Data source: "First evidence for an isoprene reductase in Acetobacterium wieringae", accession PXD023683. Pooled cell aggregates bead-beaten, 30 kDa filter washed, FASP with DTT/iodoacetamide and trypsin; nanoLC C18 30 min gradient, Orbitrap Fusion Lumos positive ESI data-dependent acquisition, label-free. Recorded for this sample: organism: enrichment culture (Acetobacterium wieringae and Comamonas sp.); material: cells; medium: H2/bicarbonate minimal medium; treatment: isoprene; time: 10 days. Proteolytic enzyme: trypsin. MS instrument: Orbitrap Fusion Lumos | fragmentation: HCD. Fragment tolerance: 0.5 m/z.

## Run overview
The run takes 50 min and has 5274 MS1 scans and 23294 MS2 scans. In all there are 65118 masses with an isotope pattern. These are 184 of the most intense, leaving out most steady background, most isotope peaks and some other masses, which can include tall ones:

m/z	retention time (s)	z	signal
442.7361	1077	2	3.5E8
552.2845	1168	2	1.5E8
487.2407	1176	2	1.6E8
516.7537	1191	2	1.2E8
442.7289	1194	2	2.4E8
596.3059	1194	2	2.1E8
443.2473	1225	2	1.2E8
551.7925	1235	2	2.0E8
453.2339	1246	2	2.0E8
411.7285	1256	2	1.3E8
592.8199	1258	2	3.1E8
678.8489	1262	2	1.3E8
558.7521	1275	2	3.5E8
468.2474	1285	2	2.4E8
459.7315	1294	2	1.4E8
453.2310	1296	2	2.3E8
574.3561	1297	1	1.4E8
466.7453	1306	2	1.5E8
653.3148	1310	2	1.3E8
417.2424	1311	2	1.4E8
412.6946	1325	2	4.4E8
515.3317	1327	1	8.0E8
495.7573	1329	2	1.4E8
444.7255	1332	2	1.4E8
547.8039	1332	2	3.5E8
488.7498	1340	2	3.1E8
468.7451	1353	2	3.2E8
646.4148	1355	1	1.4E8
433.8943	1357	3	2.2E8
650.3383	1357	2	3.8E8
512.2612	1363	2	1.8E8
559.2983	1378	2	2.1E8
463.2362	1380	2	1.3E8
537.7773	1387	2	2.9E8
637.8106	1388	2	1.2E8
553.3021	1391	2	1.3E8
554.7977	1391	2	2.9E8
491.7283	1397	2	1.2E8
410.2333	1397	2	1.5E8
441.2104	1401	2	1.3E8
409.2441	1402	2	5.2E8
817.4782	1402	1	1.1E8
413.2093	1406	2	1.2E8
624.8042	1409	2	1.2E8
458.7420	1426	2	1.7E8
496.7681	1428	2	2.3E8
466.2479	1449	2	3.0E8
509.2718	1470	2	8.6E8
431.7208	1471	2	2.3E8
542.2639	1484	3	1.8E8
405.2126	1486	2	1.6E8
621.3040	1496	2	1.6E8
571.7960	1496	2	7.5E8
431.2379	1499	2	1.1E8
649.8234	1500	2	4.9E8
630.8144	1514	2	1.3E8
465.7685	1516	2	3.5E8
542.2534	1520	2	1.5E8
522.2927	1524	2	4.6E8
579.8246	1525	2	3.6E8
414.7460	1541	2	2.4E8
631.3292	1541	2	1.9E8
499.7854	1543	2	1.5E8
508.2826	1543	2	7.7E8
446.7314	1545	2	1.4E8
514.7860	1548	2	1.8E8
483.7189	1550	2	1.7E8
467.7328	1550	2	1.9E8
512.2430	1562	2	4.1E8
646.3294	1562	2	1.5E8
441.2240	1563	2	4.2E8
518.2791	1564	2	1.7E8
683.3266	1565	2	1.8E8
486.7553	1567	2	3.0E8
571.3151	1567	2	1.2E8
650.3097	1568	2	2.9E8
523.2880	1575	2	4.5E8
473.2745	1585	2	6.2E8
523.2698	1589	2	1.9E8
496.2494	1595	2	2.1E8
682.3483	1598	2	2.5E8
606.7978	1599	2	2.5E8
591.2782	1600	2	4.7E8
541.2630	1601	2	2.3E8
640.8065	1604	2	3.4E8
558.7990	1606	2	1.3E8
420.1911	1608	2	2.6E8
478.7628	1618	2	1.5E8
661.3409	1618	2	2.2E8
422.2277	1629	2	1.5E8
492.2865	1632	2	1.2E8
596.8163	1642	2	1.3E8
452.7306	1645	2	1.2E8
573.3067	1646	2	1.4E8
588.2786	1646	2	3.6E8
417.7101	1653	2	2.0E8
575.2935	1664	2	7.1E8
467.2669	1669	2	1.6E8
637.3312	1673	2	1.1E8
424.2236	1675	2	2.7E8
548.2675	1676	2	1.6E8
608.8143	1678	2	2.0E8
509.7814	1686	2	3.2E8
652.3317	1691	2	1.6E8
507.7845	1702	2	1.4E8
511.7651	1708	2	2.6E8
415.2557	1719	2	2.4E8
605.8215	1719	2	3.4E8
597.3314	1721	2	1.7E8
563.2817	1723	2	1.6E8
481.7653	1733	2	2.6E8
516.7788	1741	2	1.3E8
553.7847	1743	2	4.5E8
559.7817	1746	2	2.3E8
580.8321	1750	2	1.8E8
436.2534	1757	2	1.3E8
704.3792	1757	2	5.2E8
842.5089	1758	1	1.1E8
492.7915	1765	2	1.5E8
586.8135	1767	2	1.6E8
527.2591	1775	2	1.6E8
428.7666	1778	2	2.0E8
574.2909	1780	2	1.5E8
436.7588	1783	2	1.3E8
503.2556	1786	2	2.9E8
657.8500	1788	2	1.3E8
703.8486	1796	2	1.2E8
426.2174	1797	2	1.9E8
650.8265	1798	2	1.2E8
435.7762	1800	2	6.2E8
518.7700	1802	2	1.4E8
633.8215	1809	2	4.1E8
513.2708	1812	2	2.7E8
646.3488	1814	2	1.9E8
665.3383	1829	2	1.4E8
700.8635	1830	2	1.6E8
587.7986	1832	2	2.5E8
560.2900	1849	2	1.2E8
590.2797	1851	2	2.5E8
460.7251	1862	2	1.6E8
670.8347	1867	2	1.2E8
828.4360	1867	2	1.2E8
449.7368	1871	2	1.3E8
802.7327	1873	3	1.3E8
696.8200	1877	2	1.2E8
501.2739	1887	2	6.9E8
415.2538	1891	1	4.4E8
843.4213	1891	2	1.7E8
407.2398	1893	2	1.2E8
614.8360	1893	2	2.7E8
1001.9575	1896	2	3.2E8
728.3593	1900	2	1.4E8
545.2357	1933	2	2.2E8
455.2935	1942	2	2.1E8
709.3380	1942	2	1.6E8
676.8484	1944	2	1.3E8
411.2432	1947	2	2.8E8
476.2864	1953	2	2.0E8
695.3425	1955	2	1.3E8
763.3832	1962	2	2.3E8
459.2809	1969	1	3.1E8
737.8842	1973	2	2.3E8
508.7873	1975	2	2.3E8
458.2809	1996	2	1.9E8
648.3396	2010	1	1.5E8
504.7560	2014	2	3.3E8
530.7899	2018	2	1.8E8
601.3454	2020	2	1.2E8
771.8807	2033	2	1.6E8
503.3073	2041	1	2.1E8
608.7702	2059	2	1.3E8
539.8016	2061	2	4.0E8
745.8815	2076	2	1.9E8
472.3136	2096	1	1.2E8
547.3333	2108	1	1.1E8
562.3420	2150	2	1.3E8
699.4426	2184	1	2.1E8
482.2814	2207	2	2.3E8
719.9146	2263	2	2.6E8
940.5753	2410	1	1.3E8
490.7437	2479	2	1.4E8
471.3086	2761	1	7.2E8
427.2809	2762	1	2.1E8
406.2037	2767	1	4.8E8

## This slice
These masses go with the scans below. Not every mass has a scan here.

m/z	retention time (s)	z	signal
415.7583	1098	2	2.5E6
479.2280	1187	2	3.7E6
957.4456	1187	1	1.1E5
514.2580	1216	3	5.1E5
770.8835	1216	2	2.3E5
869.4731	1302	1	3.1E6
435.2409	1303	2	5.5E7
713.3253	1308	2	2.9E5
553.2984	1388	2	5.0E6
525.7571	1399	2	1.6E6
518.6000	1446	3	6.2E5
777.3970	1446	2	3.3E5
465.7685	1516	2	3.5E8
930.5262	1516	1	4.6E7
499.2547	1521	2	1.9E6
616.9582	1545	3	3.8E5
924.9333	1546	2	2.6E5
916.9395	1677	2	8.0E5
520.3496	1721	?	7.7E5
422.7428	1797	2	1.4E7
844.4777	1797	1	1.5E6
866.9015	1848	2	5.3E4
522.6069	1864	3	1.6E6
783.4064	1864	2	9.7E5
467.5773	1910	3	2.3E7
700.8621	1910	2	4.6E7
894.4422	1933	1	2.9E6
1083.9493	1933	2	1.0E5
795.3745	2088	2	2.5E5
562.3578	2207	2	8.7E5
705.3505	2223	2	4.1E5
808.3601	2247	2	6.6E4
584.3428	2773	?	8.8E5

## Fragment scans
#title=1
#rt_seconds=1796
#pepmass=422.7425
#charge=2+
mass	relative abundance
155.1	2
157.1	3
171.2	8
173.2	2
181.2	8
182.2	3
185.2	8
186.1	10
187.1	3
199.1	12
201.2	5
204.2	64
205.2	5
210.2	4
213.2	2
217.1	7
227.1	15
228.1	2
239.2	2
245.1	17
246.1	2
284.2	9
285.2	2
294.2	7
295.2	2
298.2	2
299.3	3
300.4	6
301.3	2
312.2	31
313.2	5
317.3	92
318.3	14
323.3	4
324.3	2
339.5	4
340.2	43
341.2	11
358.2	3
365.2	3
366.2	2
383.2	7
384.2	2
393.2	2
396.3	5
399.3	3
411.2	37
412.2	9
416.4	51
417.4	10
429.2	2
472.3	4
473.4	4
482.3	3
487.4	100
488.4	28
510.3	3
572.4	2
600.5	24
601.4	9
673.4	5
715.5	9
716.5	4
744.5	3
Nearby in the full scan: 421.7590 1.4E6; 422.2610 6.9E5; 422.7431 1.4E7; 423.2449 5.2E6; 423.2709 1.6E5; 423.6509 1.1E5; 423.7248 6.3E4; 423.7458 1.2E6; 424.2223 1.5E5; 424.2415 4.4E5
Interpreted peaks: 204.2 y2 | 317.3 y3 | 416.4 y4 | 487.4 y5 | 600.5 y6 | 715.5 y7 | 245.1 b2 | 358.2 b3 | 429.2 b4 | 186.1 y2-H2O | 299.3 y3-H2O | 399.3 y4-NH3 | 227.1 b2-H2O | 340.2 b3-H2O | 411.2 b4-H2O | 510.3 b5-H2O | 217.1 a2 | 412.2 b4-H2O 13C | 417.4 y4 13C | 488.4 y5 13C | 601.4 y6 13C | 716.5 y7 13C
Suggested sequence: EDIAVLGK (prob. 99%)

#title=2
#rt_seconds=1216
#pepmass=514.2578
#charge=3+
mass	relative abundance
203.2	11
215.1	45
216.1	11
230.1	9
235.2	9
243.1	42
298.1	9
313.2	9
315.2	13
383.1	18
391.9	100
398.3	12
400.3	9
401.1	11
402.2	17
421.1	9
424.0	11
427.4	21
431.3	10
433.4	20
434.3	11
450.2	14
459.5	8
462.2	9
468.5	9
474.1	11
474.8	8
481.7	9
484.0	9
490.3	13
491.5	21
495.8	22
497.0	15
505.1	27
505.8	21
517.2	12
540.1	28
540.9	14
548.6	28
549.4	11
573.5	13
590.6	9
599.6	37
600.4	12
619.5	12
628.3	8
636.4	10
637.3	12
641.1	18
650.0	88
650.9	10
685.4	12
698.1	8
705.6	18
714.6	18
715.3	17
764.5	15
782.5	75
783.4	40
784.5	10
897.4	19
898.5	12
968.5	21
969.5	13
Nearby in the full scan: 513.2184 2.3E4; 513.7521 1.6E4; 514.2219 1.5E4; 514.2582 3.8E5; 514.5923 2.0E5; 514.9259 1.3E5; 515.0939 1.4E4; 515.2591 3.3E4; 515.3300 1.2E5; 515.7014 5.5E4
Interpreted peaks: 433.4 y4 | 685.4 y6 | 782.5 y7 | 391.9 y7 2+ | 897.4 y8 | 968.5 y9 | 599.6 y11 2+ | 650.0 y12 2+ | 714.6 y13 2+ | 243.1 b2 | 698.1 b13 2+ | 215.1 a2 | 783.4 y7 13C | 898.5 y8 13C | 969.5 y9 13C
Suggested sequence: IETTQADPHDGTKK (prob. 99%)

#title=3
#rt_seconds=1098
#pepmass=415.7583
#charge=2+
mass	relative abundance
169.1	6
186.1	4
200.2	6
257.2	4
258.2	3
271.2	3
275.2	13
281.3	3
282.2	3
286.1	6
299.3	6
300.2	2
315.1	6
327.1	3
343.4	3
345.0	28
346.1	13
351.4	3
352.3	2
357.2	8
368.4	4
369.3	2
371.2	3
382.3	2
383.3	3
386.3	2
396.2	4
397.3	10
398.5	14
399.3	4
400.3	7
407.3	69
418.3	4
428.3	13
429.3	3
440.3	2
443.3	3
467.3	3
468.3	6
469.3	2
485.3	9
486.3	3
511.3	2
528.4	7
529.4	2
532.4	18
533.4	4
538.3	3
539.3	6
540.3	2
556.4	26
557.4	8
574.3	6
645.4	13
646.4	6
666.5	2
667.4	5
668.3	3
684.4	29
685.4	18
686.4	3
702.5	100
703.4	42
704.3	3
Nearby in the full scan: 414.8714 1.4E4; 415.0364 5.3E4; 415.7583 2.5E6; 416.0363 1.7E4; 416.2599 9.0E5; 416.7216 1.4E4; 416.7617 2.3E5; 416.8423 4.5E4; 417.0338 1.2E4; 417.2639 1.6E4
Interpreted peaks: 275.2 y2 | 532.4 y5 | 645.4 y6 | 702.5 y7 | 186.1 b2 | 299.3 b3 | 485.3 b5 | 556.4 b6 | 684.4 b7 | 257.2 y2-H2O | 400.3 y4-NH3 | 169.1 b2-NH3 | 281.3 b3-H2O | 282.2 b3-NH3 | 396.2 b4-H2O | 397.3 b4-NH3 | 467.3 b5-H2O | 468.3 b5-NH3 | 538.3 b6-H2O | 539.3 b6-NH3 | 666.5 b7-H2O | 667.4 b7-NH3 | 271.2 a3 | 469.3 b5-NH3 13C | 486.3 b5 13C | 533.4 y5 13C | 540.3 b6-NH3 13C | 557.4 b6 13C | 646.4 y6 13C | 668.3 b7-NH3 13C | 703.4 y7 13C
Suggested sequence: KGIDAAKK (prob. 90%)

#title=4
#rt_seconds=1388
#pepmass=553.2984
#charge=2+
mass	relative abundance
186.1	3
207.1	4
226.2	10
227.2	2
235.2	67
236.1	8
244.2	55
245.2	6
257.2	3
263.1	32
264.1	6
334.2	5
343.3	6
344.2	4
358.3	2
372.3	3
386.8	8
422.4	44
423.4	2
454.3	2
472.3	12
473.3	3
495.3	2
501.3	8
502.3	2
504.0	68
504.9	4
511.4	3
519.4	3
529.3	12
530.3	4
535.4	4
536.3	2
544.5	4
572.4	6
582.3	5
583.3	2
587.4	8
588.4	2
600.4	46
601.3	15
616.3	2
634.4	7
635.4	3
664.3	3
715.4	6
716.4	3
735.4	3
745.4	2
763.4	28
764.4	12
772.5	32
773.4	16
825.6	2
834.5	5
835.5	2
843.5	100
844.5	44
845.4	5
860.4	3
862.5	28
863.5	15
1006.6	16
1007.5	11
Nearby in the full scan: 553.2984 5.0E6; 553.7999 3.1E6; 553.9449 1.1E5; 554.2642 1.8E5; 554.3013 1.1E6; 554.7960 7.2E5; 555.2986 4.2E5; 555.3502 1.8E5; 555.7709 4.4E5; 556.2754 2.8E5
Interpreted peaks: 244.2 y2 | 343.3 y3 | 472.3 y4 | 587.4 y5 | 715.4 y6 | 358.3 y6 2+ | 772.5 y7 | 386.8 y7 2+ | 843.5 y8 | 422.4 y8 2+ | 1006.6 y9 | 504.0 y9 2+ | 263.1 b2 | 334.2 b3 | 519.4 b5 | 634.4 b6 | 763.4 b7 | 862.5 b8 | 226.2 y2-H2O | 454.3 y4-H2O | 825.6 y8-H2O | 501.3 b5-H2O | 616.3 b6-H2O | 745.4 b7-H2O | 235.2 a2 | 735.4 a7 | 834.5 a8 | 544.5 precursor-H2O 2+ | 473.3 y4 13C | 588.4 y5 13C | 635.4 b6 13C | 716.4 y6 13C | 764.4 b7 13C | 773.4 y7 13C | 844.5 y8 13C | 863.5 b8 13C | 1007.5 y9 13C
Suggested sequence: VYAGKDEVPK (prob. 99%)

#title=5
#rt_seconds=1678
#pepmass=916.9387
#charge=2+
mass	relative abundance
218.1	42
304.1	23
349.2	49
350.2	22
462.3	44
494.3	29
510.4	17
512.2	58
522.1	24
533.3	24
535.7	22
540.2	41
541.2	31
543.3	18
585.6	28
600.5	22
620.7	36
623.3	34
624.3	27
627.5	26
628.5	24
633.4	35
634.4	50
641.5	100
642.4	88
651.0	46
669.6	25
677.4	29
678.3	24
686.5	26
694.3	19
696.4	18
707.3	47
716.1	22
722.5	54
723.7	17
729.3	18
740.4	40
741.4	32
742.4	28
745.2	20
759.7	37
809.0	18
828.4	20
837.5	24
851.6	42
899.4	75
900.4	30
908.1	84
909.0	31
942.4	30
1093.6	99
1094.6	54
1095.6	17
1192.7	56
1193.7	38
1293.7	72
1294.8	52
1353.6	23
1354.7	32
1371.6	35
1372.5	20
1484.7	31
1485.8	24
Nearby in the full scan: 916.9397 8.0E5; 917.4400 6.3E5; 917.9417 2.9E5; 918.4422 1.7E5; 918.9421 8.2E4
Interpreted peaks: 218.1 y2 | 349.2 y3 | 462.3 y4 | 533.3 y5 | 634.4 y6 | 1093.6 y10 | 1192.7 y11 | 1293.7 y12 | 716.1 y13 2+ | 759.7 y14 2+ | 540.2 b5 | 740.4 b7 | 942.4 b9 | 600.5 b11 2+ | 651.0 b12 2+ | 1371.6 b13 | 686.5 b13 2+ | 1484.7 b14 | 623.3 b6-H2O | 722.5 b7-H2O | 1353.6 b13-H2O | 512.2 a5 | 908.1 precursor-H2O 2+ | 1094.6 y10 13C | 1193.7 y11 13C | 1294.8 y12 13C | 1372.5 b13 13C | 1485.8 b14 13C
Suggested sequence: ISDSHTVSDQETALMAK (prob. 99%)

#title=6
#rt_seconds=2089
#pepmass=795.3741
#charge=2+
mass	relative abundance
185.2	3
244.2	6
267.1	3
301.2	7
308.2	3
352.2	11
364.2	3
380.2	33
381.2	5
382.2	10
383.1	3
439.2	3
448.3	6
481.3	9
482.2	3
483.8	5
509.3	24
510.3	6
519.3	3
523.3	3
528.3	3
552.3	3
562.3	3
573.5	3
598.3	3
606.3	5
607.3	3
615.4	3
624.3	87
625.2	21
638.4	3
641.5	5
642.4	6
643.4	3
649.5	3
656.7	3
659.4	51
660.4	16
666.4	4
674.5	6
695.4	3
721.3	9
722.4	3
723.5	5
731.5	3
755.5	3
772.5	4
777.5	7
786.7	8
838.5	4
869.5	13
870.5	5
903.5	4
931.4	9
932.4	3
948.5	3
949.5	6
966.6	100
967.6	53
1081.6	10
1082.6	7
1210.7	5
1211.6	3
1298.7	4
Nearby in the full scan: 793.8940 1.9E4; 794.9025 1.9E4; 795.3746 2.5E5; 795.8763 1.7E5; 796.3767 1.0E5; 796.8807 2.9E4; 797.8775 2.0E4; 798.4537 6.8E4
Interpreted peaks: 244.2 y2 | 301.2 y3 | 448.3 y4 | 562.3 y5 | 659.4 y6 | 772.5 y7 | 869.5 y8 | 966.6 y9 | 483.8 y9 2+ | 1081.6 y10 | 1210.7 y11 | 380.2 b3 | 509.3 b4 | 624.3 b5 | 721.3 b6 | 931.4 b8 | 641.5 y6-H2O | 642.4 y6-NH3 | 755.5 y7-NH3 | 948.5 y9-H2O | 949.5 y9-NH3 | 606.3 b5-H2O | 352.2 a3 | 481.3 a4 | 381.2 b3 13C | 510.3 b4 13C | 625.2 b5 13C | 643.4 y6-NH3 13C | 660.4 y6 13C | 722.4 b6 13C | 870.5 y8 13C | 932.4 b8 13C | 967.6 y9 13C | 1082.6 y10 13C | 1211.6 y11 13C
Suggested sequence: (-17.03)-QMHEDPPIPNFGPK (prob. 99%)

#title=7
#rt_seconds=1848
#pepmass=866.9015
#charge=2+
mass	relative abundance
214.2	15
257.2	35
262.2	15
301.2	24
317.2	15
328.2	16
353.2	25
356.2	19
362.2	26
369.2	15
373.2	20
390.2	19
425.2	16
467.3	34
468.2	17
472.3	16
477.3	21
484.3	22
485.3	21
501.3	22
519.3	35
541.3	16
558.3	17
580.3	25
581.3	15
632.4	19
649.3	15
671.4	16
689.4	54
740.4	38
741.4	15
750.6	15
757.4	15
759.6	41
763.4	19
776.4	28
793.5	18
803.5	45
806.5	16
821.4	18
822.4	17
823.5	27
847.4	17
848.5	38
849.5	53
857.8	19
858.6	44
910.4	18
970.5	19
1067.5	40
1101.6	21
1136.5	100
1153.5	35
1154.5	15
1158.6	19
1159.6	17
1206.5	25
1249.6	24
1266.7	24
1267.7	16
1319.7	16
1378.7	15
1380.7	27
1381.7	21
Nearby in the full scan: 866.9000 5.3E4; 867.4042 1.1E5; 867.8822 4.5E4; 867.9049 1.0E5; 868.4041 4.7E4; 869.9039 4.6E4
Interpreted peaks: 262.2 y2 | 390.2 y3 | 519.3 y4 | 632.4 y5 | 763.4 y6 | 910.4 y7 | 1153.5 y9 | 1266.7 y10 | 1380.7 y11 | 759.6 y12 2+ | 353.2 b3 | 467.3 b4 | 580.3 b5 | 823.5 b7 | 970.5 b8 | 1101.6 b9 | 373.2 y3-NH3 | 501.3 y4-H2O | 1136.5 y9-NH3 | 806.5 b7-NH3 | 1154.5 y9 13C | 1267.7 y10 13C | 1381.7 y11 13C
Suggested sequence: NTHNINEFMIEQDK (prob. 99%)

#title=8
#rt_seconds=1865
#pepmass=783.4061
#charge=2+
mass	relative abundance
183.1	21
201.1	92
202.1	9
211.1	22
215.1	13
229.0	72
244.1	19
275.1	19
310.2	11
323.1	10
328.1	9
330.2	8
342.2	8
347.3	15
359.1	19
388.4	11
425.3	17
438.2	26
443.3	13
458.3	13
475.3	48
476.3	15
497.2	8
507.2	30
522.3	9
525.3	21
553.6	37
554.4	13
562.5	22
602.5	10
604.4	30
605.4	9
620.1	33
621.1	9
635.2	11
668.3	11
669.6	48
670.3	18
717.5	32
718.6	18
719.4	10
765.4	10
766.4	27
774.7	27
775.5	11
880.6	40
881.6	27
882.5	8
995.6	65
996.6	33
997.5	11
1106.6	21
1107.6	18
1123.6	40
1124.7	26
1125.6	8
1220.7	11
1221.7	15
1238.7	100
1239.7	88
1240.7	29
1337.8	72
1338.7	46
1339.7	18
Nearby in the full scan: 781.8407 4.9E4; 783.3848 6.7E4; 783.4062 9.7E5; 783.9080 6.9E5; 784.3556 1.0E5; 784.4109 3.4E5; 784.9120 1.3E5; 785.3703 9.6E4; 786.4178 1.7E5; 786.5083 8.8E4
Interpreted peaks: 275.1 y2 | 388.4 y3 | 475.3 y4 | 604.4 y5 | 717.5 y6 | 880.6 y7 | 995.6 y8 | 1123.6 y9 | 562.5 y9 2+ | 1238.7 y10 | 620.1 y10 2+ | 1337.8 y11 | 669.6 y11 2+ | 229.0 b2 | 328.1 b3 | 443.3 b4 | 458.3 y4-NH3 | 1106.6 y9-NH3 | 1220.7 y10-H2O | 1221.7 y10-NH3 | 211.1 b2-H2O | 310.2 b3-H2O | 425.3 b4-H2O | 668.3 b6-H2O | 201.1 a2 | 774.7 precursor-H2O 2+ | 476.3 y4 13C | 605.4 y5 13C | 718.6 y6 13C | 881.6 y7 13C | 996.6 y8 13C | 1107.6 y9-NH3 13C | 1124.7 y9 13C | 1239.7 y10 13C | 1338.7 y11 13C
Suggested sequence: EVVDQDYLESIKK (prob. 99%)

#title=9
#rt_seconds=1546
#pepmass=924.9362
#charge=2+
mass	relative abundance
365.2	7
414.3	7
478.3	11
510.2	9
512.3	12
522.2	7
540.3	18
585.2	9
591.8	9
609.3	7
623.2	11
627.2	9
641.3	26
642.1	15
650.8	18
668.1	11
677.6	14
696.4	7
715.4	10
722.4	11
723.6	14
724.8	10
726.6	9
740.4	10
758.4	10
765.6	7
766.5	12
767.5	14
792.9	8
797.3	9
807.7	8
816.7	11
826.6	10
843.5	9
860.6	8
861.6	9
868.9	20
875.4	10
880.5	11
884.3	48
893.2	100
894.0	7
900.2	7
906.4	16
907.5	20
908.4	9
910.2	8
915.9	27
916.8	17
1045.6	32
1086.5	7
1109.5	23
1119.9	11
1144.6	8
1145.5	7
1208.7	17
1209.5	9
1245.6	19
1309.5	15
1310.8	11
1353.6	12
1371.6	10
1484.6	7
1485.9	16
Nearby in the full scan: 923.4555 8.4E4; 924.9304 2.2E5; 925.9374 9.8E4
Interpreted peaks: 365.2 y3 | 478.3 y4 | 907.5 y8 | 1109.5 y10 | 1208.7 y11 | 1309.5 y12 | 767.5 y14 2+ | 540.3 b5 | 641.3 b6 | 740.4 b7 | 414.3 b8 2+ | 650.8 b12 2+ | 1371.6 b13 | 1484.6 b14 | 522.2 b5-H2O | 623.2 b6-H2O | 722.4 b7-H2O | 1353.6 b13-H2O | 512.3 a5 | 915.9 precursor-H2O 2+ | 908.4 y8 13C
Suggested sequence: ISDSHTVSDQETALMSK (prob. 85%); alternatively something else (prob. 15%)

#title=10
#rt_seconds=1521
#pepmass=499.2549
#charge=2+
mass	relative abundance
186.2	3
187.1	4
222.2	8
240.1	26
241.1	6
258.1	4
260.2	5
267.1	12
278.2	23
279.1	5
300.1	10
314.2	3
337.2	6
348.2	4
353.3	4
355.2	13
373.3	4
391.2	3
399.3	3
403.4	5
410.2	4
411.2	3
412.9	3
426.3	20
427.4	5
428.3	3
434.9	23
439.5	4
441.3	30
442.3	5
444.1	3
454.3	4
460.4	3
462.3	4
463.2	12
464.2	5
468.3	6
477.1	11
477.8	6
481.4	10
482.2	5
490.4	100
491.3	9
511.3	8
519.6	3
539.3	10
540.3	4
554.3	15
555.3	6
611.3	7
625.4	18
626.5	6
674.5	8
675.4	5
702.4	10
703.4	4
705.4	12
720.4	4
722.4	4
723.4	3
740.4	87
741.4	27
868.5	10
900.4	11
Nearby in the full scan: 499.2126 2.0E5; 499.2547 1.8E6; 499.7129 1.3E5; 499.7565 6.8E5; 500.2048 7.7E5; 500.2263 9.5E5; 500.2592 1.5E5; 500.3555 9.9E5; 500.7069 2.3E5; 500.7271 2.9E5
Interpreted peaks: 278.2 y2 | 441.3 y3 | 554.3 y4 | 625.4 y5 | 740.4 y6 | 868.5 y7 | 434.9 y7 2+ | 258.1 b2 | 373.3 b3 | 720.4 b6 | 260.2 y2-H2O | 722.4 y6-H2O | 240.1 b2-H2O | 355.2 b3-H2O | 539.3 b5-H2O | 702.4 b6-H2O | 490.4 precursor-H2O 2+ | 442.3 y3 13C | 555.3 y4 13C | 626.5 y5 13C | 741.4 y6 13C
Suggested sequence: EKDALYMK (prob. 99%)

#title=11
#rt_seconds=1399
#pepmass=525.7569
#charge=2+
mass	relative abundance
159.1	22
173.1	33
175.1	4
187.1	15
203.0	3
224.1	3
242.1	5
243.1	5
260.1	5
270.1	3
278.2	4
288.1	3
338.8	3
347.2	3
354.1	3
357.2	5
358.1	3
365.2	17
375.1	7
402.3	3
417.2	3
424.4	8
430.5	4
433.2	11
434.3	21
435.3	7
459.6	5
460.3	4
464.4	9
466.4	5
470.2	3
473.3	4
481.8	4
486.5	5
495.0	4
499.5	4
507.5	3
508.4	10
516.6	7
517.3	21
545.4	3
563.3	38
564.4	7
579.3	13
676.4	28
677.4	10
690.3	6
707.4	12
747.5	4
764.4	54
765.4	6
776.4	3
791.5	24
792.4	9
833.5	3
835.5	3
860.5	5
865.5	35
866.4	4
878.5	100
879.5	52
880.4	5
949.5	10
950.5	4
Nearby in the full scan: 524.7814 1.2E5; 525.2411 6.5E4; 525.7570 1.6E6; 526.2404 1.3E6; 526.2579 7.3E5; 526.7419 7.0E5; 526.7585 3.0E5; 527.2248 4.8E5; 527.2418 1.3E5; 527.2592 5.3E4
Interpreted peaks: 175.1 y1 | 434.3 y4 | 563.3 y5 | 676.4 y6 | 338.8 y6 2+ | 791.5 y7 | 878.5 y8 | 949.5 y9 | 173.1 b2 | 260.1 b3 | 375.1 b4 | 417.2 y4-NH3 | 545.4 y5-H2O | 860.5 y8-H2O | 242.1 b3-H2O | 357.2 b4-H2O | 470.2 b5-H2O | 435.3 y4 13C | 564.4 y5 13C | 677.4 y6 13C | 792.4 y7 13C | 879.5 y8 13C | 950.5 y9 13C
Suggested sequence: TASDLESTAR (prob. 99%)

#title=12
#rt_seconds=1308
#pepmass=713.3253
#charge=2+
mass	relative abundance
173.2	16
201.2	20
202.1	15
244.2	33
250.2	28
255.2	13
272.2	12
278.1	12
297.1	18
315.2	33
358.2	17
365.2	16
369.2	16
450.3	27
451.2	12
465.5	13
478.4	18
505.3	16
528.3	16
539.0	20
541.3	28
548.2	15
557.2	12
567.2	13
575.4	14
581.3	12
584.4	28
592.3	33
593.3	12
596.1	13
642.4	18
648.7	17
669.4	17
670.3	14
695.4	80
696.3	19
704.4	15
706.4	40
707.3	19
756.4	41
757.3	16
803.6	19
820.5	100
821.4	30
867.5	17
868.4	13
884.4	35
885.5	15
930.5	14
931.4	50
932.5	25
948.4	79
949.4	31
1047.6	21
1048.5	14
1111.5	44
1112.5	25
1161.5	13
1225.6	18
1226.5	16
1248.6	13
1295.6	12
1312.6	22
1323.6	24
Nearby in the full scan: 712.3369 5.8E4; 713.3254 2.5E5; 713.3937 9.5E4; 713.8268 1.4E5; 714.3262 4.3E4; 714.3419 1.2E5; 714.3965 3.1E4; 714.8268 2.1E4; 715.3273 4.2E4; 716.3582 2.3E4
Interpreted peaks: 244.2 y2 | 358.2 y3 | 505.3 y4 | 592.3 y5 | 706.4 y6 | 820.5 y7 | 948.4 y8 | 1111.5 y9 | 1225.6 y10 | 1312.6 y11 | 201.2 b2 | 315.2 b3 | 478.4 b4 | 930.5 y8-H2O | 931.4 y8-NH3 | 1295.6 y11-NH3 | 297.1 b3-H2O | 173.2 a2 | 450.3 a4 | 704.4 precursor-H2O 2+ | 593.3 y5 13C | 707.3 y6 13C | 821.4 y7 13C | 932.5 y8-NH3 13C | 949.4 y8 13C | 1112.5 y9 13C | 1226.5 y10 13C
Suggested sequence: ISNYQNNSM(+15.99)NPK (prob. 99%)

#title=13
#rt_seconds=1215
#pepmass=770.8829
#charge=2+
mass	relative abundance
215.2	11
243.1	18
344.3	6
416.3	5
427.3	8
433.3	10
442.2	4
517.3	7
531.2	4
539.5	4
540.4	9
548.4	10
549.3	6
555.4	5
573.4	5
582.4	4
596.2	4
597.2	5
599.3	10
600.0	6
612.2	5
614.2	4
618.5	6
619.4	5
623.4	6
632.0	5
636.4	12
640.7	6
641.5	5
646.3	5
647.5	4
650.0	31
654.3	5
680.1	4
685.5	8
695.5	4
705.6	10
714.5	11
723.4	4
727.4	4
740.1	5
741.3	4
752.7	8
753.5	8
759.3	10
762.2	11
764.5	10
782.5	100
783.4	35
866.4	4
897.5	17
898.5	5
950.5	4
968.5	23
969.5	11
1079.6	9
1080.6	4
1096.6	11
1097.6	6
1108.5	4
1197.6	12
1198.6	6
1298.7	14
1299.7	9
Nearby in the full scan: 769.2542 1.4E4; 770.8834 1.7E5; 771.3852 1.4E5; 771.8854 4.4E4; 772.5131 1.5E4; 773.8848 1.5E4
Same neutral mass as scan 2, in a different charge state and at about the same time. The peaks in common include scan 2's y4, y6, y7, y8, y9, y11 2+, y12 2+ and y13 2+.
Interpreted peaks: 433.3 y4 | 548.4 y5 | 685.5 y6 | 782.5 y7 | 897.5 y8 | 968.5 y9 | 1096.6 y10 | 1197.6 y11 | 599.3 y11 2+ | 1298.7 y12 | 650.0 y12 2+ | 714.5 y13 2+ | 243.1 b2 | 344.3 b3 | 573.4 b5 | 759.3 b7 | 1108.5 b10 | 416.3 y4-NH3 | 531.2 y5-NH3 | 764.5 y7-H2O | 950.5 y9-H2O | 1079.6 y10-NH3 | 705.6 y13-H2O 2+ | 427.3 b4-H2O | 555.4 b5-H2O | 741.3 b7-H2O | 215.2 a2 | 762.2 precursor-H2O 2+ | 783.4 y7 13C | 898.5 y8 13C | 969.5 y9 13C | 1097.6 y10 13C | 1198.6 y11 13C | 1299.7 y12 13C
Suggested sequence: IETTQADPHDGTKK (prob. 99%)

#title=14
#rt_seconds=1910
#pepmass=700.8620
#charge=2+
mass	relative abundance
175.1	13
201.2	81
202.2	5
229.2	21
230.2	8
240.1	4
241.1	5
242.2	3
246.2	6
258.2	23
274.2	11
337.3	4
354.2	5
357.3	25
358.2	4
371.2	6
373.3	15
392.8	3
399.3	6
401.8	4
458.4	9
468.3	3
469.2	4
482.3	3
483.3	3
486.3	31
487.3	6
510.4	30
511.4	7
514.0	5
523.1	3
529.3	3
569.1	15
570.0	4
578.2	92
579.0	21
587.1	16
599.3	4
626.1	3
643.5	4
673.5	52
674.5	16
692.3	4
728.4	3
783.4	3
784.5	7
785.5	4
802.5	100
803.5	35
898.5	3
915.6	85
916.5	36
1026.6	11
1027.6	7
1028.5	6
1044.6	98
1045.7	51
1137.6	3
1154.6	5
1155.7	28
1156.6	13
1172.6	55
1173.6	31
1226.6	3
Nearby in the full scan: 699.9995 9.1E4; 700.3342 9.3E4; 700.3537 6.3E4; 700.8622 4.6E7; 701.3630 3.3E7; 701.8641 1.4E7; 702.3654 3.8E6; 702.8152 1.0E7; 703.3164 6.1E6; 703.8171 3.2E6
Interpreted peaks: 175.1 y1 | 274.2 y2 | 373.3 y3 | 510.4 y4 | 673.5 y5 | 337.3 y5 2+ | 802.5 y6 | 401.8 y6 2+ | 915.6 y7 | 1044.6 y8 | 523.1 y8 2+ | 1172.6 y9 | 587.1 y9 2+ | 643.5 y10 2+ | 229.2 b2 | 357.3 b3 | 486.3 b4 | 599.3 b5 | 728.4 b6 | 1028.5 b8 | 1226.6 b10 | 784.5 y6-H2O | 898.5 y7-NH3 | 1026.6 y8-H2O | 1154.6 y9-H2O | 1155.7 y9-NH3 | 468.3 b4-H2O | 469.2 b4-NH3 | 201.2 a2 | 458.4 y7 2+ or a4 | 358.2 b3 13C | 487.3 b4 13C | 511.4 y4 13C | 674.5 y5 13C | 803.5 y6 13C | 916.5 y7 13C | 1045.7 y8 13C | 1156.6 y9-NH3 13C | 1173.6 y9 13C
Suggested sequence: DIQEIEYHVVR (prob. 99%)

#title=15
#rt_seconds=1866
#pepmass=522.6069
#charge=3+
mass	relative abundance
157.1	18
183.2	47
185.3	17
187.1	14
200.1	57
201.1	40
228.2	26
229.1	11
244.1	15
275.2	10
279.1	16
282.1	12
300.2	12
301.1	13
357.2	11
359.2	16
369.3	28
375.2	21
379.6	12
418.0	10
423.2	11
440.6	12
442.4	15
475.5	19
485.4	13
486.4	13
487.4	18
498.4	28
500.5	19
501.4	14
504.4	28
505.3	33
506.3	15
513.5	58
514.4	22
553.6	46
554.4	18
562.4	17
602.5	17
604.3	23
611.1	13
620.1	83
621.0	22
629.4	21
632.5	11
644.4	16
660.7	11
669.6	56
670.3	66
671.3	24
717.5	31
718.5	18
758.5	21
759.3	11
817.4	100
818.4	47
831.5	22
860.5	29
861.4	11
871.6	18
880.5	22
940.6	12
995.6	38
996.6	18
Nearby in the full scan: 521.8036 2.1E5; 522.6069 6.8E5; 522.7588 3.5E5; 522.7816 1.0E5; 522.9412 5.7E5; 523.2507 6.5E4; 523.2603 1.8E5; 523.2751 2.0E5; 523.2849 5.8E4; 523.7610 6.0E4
Same neutral mass as scan 8, in a different charge state and at about the same time. The peaks in common include that scan's y4, y5, y6, y7, y8, y9 2+, y10 2+ and y11 2+.
Interpreted peaks: 275.2 y2 | 475.5 y4 | 604.3 y5 | 717.5 y6 | 359.2 y6 2+ | 880.5 y7 | 995.6 y8 | 498.4 y8 2+ | 562.4 y9 2+ | 620.1 y10 2+ | 669.6 y11 2+ | 300.2 a3 | 718.5 y6 13C | 996.6 y8 13C
Suggested sequence: EVVDQDYLESIKK (prob. 99%)

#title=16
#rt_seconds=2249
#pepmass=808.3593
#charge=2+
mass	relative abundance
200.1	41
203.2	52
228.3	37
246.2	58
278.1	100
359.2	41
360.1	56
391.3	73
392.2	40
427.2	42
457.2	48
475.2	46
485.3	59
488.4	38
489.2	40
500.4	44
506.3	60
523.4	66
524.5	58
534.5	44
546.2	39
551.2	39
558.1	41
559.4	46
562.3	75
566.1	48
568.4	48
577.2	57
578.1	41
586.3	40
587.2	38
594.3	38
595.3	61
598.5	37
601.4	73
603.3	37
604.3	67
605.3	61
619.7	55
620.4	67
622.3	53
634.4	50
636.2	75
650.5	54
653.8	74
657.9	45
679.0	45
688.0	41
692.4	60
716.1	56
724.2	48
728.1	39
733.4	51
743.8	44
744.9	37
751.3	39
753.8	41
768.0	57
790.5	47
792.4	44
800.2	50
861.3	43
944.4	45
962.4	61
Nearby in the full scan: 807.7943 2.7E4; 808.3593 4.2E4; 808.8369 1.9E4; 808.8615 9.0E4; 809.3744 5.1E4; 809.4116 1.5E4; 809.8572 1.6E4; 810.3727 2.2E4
Interpreted peaks: 246.2 y2 | 523.4 y4 | 636.2 y5 | 475.2 b4 | 604.3 b5 | 751.3 b6 | 203.2 a2 | 360.1 y3 or b3
Suggested sequence: TEEDEFQTIYNLN (prob. 99%)

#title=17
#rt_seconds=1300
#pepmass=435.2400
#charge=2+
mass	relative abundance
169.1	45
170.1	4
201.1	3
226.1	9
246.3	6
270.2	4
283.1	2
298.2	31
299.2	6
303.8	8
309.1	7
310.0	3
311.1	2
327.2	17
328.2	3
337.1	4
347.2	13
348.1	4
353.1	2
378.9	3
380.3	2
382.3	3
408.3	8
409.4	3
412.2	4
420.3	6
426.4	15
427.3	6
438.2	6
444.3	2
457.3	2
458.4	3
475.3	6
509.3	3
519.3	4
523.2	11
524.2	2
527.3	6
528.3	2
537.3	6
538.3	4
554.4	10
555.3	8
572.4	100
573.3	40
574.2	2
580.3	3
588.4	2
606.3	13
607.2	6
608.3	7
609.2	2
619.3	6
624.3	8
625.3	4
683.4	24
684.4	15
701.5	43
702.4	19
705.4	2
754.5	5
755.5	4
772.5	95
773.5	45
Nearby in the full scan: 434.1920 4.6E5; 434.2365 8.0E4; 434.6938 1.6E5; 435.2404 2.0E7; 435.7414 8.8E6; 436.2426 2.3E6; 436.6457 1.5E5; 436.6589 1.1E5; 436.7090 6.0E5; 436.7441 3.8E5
Interpreted peaks: 246.3 y2 | 347.2 y3 | 475.3 y4 | 572.4 y5 | 701.5 y6 | 772.5 y7 | 169.1 b2 | 298.2 b3 | 523.2 b5 | 624.3 b6 | 457.3 y4-H2O | 554.4 y5-H2O | 683.4 y6-H2O | 754.5 y7-H2O | 606.3 b6-H2O | 705.4 b7-H2O | 270.2 a3 | 426.4 precursor-H2O 2+ | 524.2 b5 13C | 573.3 y5 13C | 702.4 y6 13C | 773.5 y7 13C
Suggested sequence: PAEPQTVK (prob. 99%)

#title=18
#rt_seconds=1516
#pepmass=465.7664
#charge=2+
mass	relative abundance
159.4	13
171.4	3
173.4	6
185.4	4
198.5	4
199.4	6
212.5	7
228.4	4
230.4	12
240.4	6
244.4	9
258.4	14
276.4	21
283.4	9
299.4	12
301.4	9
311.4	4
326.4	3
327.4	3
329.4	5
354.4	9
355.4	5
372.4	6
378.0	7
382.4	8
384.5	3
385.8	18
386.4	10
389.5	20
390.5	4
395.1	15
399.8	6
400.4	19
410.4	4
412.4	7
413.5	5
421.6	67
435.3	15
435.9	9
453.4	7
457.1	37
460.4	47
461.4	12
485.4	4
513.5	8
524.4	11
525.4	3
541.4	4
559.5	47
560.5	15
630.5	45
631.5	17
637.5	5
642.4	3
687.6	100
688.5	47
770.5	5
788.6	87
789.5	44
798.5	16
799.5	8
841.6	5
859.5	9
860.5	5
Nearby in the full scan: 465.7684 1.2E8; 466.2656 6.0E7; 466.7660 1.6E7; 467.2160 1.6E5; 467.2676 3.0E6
Interpreted peaks: 276.4 y2 | 389.5 y3 | 460.4 y4 | 559.5 y5 | 630.5 y6 | 687.6 y7 | 788.6 y8 | 395.1 y8 2+ | 859.5 y9 | 244.4 b3 | 301.4 b4 | 541.4 y5-H2O | 770.5 y8-H2O | 841.6 y9-H2O | 283.4 b4-H2O | 354.4 b5-H2O | 453.4 b6-H2O | 524.4 b7-H2O | 637.5 b8-H2O | 457.1 precursor-H2O 2+ | 390.5 y3 13C | 461.4 y4 13C | 525.4 b7-H2O 13C | 560.5 y5 13C | 631.5 y6 13C | 688.5 y7 13C | 789.5 y8 13C | 860.5 y9 13C
Suggested sequence: AATGAVAIEK (prob. 99%)

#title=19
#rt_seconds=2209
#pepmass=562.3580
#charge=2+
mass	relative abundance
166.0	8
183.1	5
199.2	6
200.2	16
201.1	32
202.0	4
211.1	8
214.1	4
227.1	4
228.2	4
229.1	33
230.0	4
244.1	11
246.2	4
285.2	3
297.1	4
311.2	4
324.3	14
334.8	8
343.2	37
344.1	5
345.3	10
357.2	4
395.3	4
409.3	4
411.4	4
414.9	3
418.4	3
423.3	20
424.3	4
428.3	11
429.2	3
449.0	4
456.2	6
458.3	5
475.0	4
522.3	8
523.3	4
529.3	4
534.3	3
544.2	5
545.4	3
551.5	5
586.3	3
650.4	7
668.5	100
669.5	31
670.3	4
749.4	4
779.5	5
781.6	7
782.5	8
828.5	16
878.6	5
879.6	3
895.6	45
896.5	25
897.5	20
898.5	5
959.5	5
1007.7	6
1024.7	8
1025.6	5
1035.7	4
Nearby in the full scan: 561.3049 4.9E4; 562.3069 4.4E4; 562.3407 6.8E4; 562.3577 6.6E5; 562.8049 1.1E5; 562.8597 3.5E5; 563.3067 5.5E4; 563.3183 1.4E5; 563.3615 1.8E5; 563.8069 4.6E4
Interpreted peaks: 246.2 y2 | 345.3 y3 | 458.3 y4 | 668.5 y6 | 334.8 y6 2+ | 781.6 y7 | 895.6 y8 | 1024.7 y9 | 229.1 b2 | 343.2 b3 | 456.2 b4 | 779.5 b7 | 1007.7 y9-NH3 | 211.1 b2-H2O | 201.1 a2 | 428.3 a4 | 669.5 y6 13C | 896.5 y8 13C | 1025.6 y9 13C
Suggested sequence: VENIPLIVVK (prob. 99%)

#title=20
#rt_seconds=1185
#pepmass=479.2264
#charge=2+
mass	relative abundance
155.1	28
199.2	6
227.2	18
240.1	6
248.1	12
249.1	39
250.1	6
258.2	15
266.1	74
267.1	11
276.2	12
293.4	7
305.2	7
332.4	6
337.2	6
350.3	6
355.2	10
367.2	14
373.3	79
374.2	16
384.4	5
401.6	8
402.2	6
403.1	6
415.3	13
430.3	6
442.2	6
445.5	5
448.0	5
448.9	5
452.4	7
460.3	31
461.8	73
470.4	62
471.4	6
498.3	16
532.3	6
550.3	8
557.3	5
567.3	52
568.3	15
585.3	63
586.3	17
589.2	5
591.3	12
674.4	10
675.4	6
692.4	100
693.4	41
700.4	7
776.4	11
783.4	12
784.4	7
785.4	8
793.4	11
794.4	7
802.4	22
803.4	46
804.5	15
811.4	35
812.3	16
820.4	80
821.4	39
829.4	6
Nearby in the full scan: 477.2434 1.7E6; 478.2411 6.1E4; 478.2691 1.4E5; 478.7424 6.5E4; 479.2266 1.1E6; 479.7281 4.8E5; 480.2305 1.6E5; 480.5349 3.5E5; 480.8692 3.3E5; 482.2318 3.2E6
Interpreted peaks: 276.2 y2 | 373.3 y3 | 460.3 y4 | 591.3 y5 | 692.4 y6 | 820.4 y7 | 266.1 b2 | 367.2 b3 | 498.3 b4 | 585.3 b5 | 811.4 b7 | 258.2 y2-H2O | 355.2 y3-H2O | 674.4 y6-H2O | 802.4 y7-H2O | 248.1 b2-H2O | 249.1 b2-NH3 | 350.3 b3-NH3 | 567.3 b5-H2O | 793.4 b7-H2O | 557.3 a5 | 783.4 a7 | 470.4 precursor-H2O 2+ | 374.2 y3 13C | 586.3 b5 13C | 693.4 y6 13C | 812.3 b7 13C | 821.4 y7 13C
Suggested sequence: HQTMSPEK (prob. 99%)

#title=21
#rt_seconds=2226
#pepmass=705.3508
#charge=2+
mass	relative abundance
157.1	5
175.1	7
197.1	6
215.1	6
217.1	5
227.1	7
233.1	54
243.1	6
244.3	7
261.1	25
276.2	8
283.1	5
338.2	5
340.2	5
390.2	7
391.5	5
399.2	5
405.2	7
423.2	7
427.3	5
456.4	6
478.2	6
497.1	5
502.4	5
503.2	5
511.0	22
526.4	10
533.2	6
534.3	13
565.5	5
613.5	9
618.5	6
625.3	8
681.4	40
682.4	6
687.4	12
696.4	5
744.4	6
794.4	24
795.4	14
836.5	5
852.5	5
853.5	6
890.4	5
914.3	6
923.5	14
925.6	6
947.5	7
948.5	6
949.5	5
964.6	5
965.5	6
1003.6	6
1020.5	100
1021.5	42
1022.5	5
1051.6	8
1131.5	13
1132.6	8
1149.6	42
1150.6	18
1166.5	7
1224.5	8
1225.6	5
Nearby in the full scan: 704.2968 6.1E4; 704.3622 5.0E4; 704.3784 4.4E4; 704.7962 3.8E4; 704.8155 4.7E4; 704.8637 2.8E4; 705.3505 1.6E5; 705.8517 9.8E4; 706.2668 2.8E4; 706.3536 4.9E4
Interpreted peaks: 175.1 y1 | 276.2 y2 | 405.2 y3 | 534.3 y4 | 681.4 y5 | 794.4 y6 | 923.5 y7 | 1020.5 y8 | 511.0 y8 2+ | 1149.6 y9 | 261.1 b2 | 390.2 b3 | 157.1 y1-H2O | 1003.6 y8-NH3 | 1131.5 y9-H2O | 243.1 b2-H2O | 233.1 a2 | 696.4 precursor-H2O 2+ | 682.4 y5 13C | 795.4 y6 13C | 1021.5 y8 13C | 1150.6 y9 13C
Suggested sequence: FIEPEIFEETR (prob. 99%)

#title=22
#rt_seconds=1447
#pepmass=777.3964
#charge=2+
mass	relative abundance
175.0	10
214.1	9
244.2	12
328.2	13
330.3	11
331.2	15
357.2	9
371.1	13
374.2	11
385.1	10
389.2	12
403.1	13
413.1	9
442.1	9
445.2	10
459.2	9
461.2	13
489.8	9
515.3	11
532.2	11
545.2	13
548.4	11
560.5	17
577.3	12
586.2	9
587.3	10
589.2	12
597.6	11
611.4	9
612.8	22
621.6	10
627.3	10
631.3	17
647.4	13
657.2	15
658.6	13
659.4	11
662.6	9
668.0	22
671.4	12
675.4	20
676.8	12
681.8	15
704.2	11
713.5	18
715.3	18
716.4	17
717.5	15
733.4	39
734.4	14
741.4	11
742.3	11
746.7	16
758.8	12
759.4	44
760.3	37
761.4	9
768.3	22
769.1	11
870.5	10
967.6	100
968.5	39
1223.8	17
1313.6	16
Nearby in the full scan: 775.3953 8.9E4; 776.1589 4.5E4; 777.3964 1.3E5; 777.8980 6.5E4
Interpreted peaks: 627.3 y6 | 967.6 y10 | 1223.8 y13 | 331.2 b3 | 459.2 b5 | 587.3 b6 | 741.4 b8 | 214.1 y2-H2O | 371.1 b4-NH3 | 175.0 y1 or a2 | 442.1 b5-NH3 or y4 | 870.5 y9 or b9 | 968.5 y10 13C
Suggested sequence: MAQGAKPGEGGQLPGR (prob. 99%)

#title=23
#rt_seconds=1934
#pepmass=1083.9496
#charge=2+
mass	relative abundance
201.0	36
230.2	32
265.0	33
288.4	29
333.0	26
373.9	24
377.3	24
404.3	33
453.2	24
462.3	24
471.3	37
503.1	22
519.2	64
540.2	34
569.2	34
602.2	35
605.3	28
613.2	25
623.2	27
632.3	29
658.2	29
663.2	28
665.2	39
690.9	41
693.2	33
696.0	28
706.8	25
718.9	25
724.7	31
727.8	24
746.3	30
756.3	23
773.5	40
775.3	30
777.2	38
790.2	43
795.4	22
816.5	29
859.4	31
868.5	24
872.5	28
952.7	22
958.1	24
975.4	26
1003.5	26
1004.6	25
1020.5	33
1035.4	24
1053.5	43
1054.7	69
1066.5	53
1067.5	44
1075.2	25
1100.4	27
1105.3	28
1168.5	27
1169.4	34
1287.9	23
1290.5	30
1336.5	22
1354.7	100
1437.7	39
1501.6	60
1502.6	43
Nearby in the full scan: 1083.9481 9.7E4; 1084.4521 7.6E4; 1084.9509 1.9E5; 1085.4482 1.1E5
Interpreted peaks: 665.2 y6 | 1053.5 y10 | 1168.5 y11 | 1354.7 y12 | 1501.6 y13 | 1035.4 y10-H2O | 1336.5 y12-H2O | 795.4 b7-H2O | 265.0 a2 | 1075.2 precursor-H2O 2+
Suggested sequence: YEGSTQFWDTDGDSM(+15.99)VANK (prob. 90%)

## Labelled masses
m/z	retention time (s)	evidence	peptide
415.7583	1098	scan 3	KGIDAAKK
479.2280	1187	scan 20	HQTMSPEK
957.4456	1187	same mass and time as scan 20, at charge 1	HQTMSPEK
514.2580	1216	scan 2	IETTQADPHDGTKK
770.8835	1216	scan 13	IETTQADPHDGTKK
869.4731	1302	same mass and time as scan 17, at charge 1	PAEPQTVK
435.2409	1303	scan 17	PAEPQTVK
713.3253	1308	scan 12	ISNYQNNSM(+15.99)NPK
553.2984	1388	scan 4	VYAGKDEVPK
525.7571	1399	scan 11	TASDLESTAR
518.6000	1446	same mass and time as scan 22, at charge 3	MAQGAKPGEGGQLPGR
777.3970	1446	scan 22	MAQGAKPGEGGQLPGR
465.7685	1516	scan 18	AATGAVAIEK
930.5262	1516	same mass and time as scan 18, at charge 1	AATGAVAIEK
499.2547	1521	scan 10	EKDALYMK
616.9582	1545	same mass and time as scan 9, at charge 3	ISDSHTVSDQETALMSK
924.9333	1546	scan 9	ISDSHTVSDQETALMSK
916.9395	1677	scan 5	ISDSHTVSDQETALMAK
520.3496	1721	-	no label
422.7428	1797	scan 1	EDIAVLGK
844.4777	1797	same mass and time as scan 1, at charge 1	EDIAVLGK
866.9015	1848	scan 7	NTHNINEFMIEQDK
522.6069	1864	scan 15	EVVDQDYLESIKK
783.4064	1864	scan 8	EVVDQDYLESIKK
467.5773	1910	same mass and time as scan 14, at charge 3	DIQEIEYHVVR
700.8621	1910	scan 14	DIQEIEYHVVR
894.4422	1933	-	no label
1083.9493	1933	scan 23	YEGSTQFWDTDGDSM(+15.99)VANK
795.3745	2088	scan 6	(-17.03)-QMHEDPPIPNFGPK
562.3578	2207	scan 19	VENIPLIVVK
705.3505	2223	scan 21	FIEPEIFEETR
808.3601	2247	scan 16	TEEDEFQTIYNLN
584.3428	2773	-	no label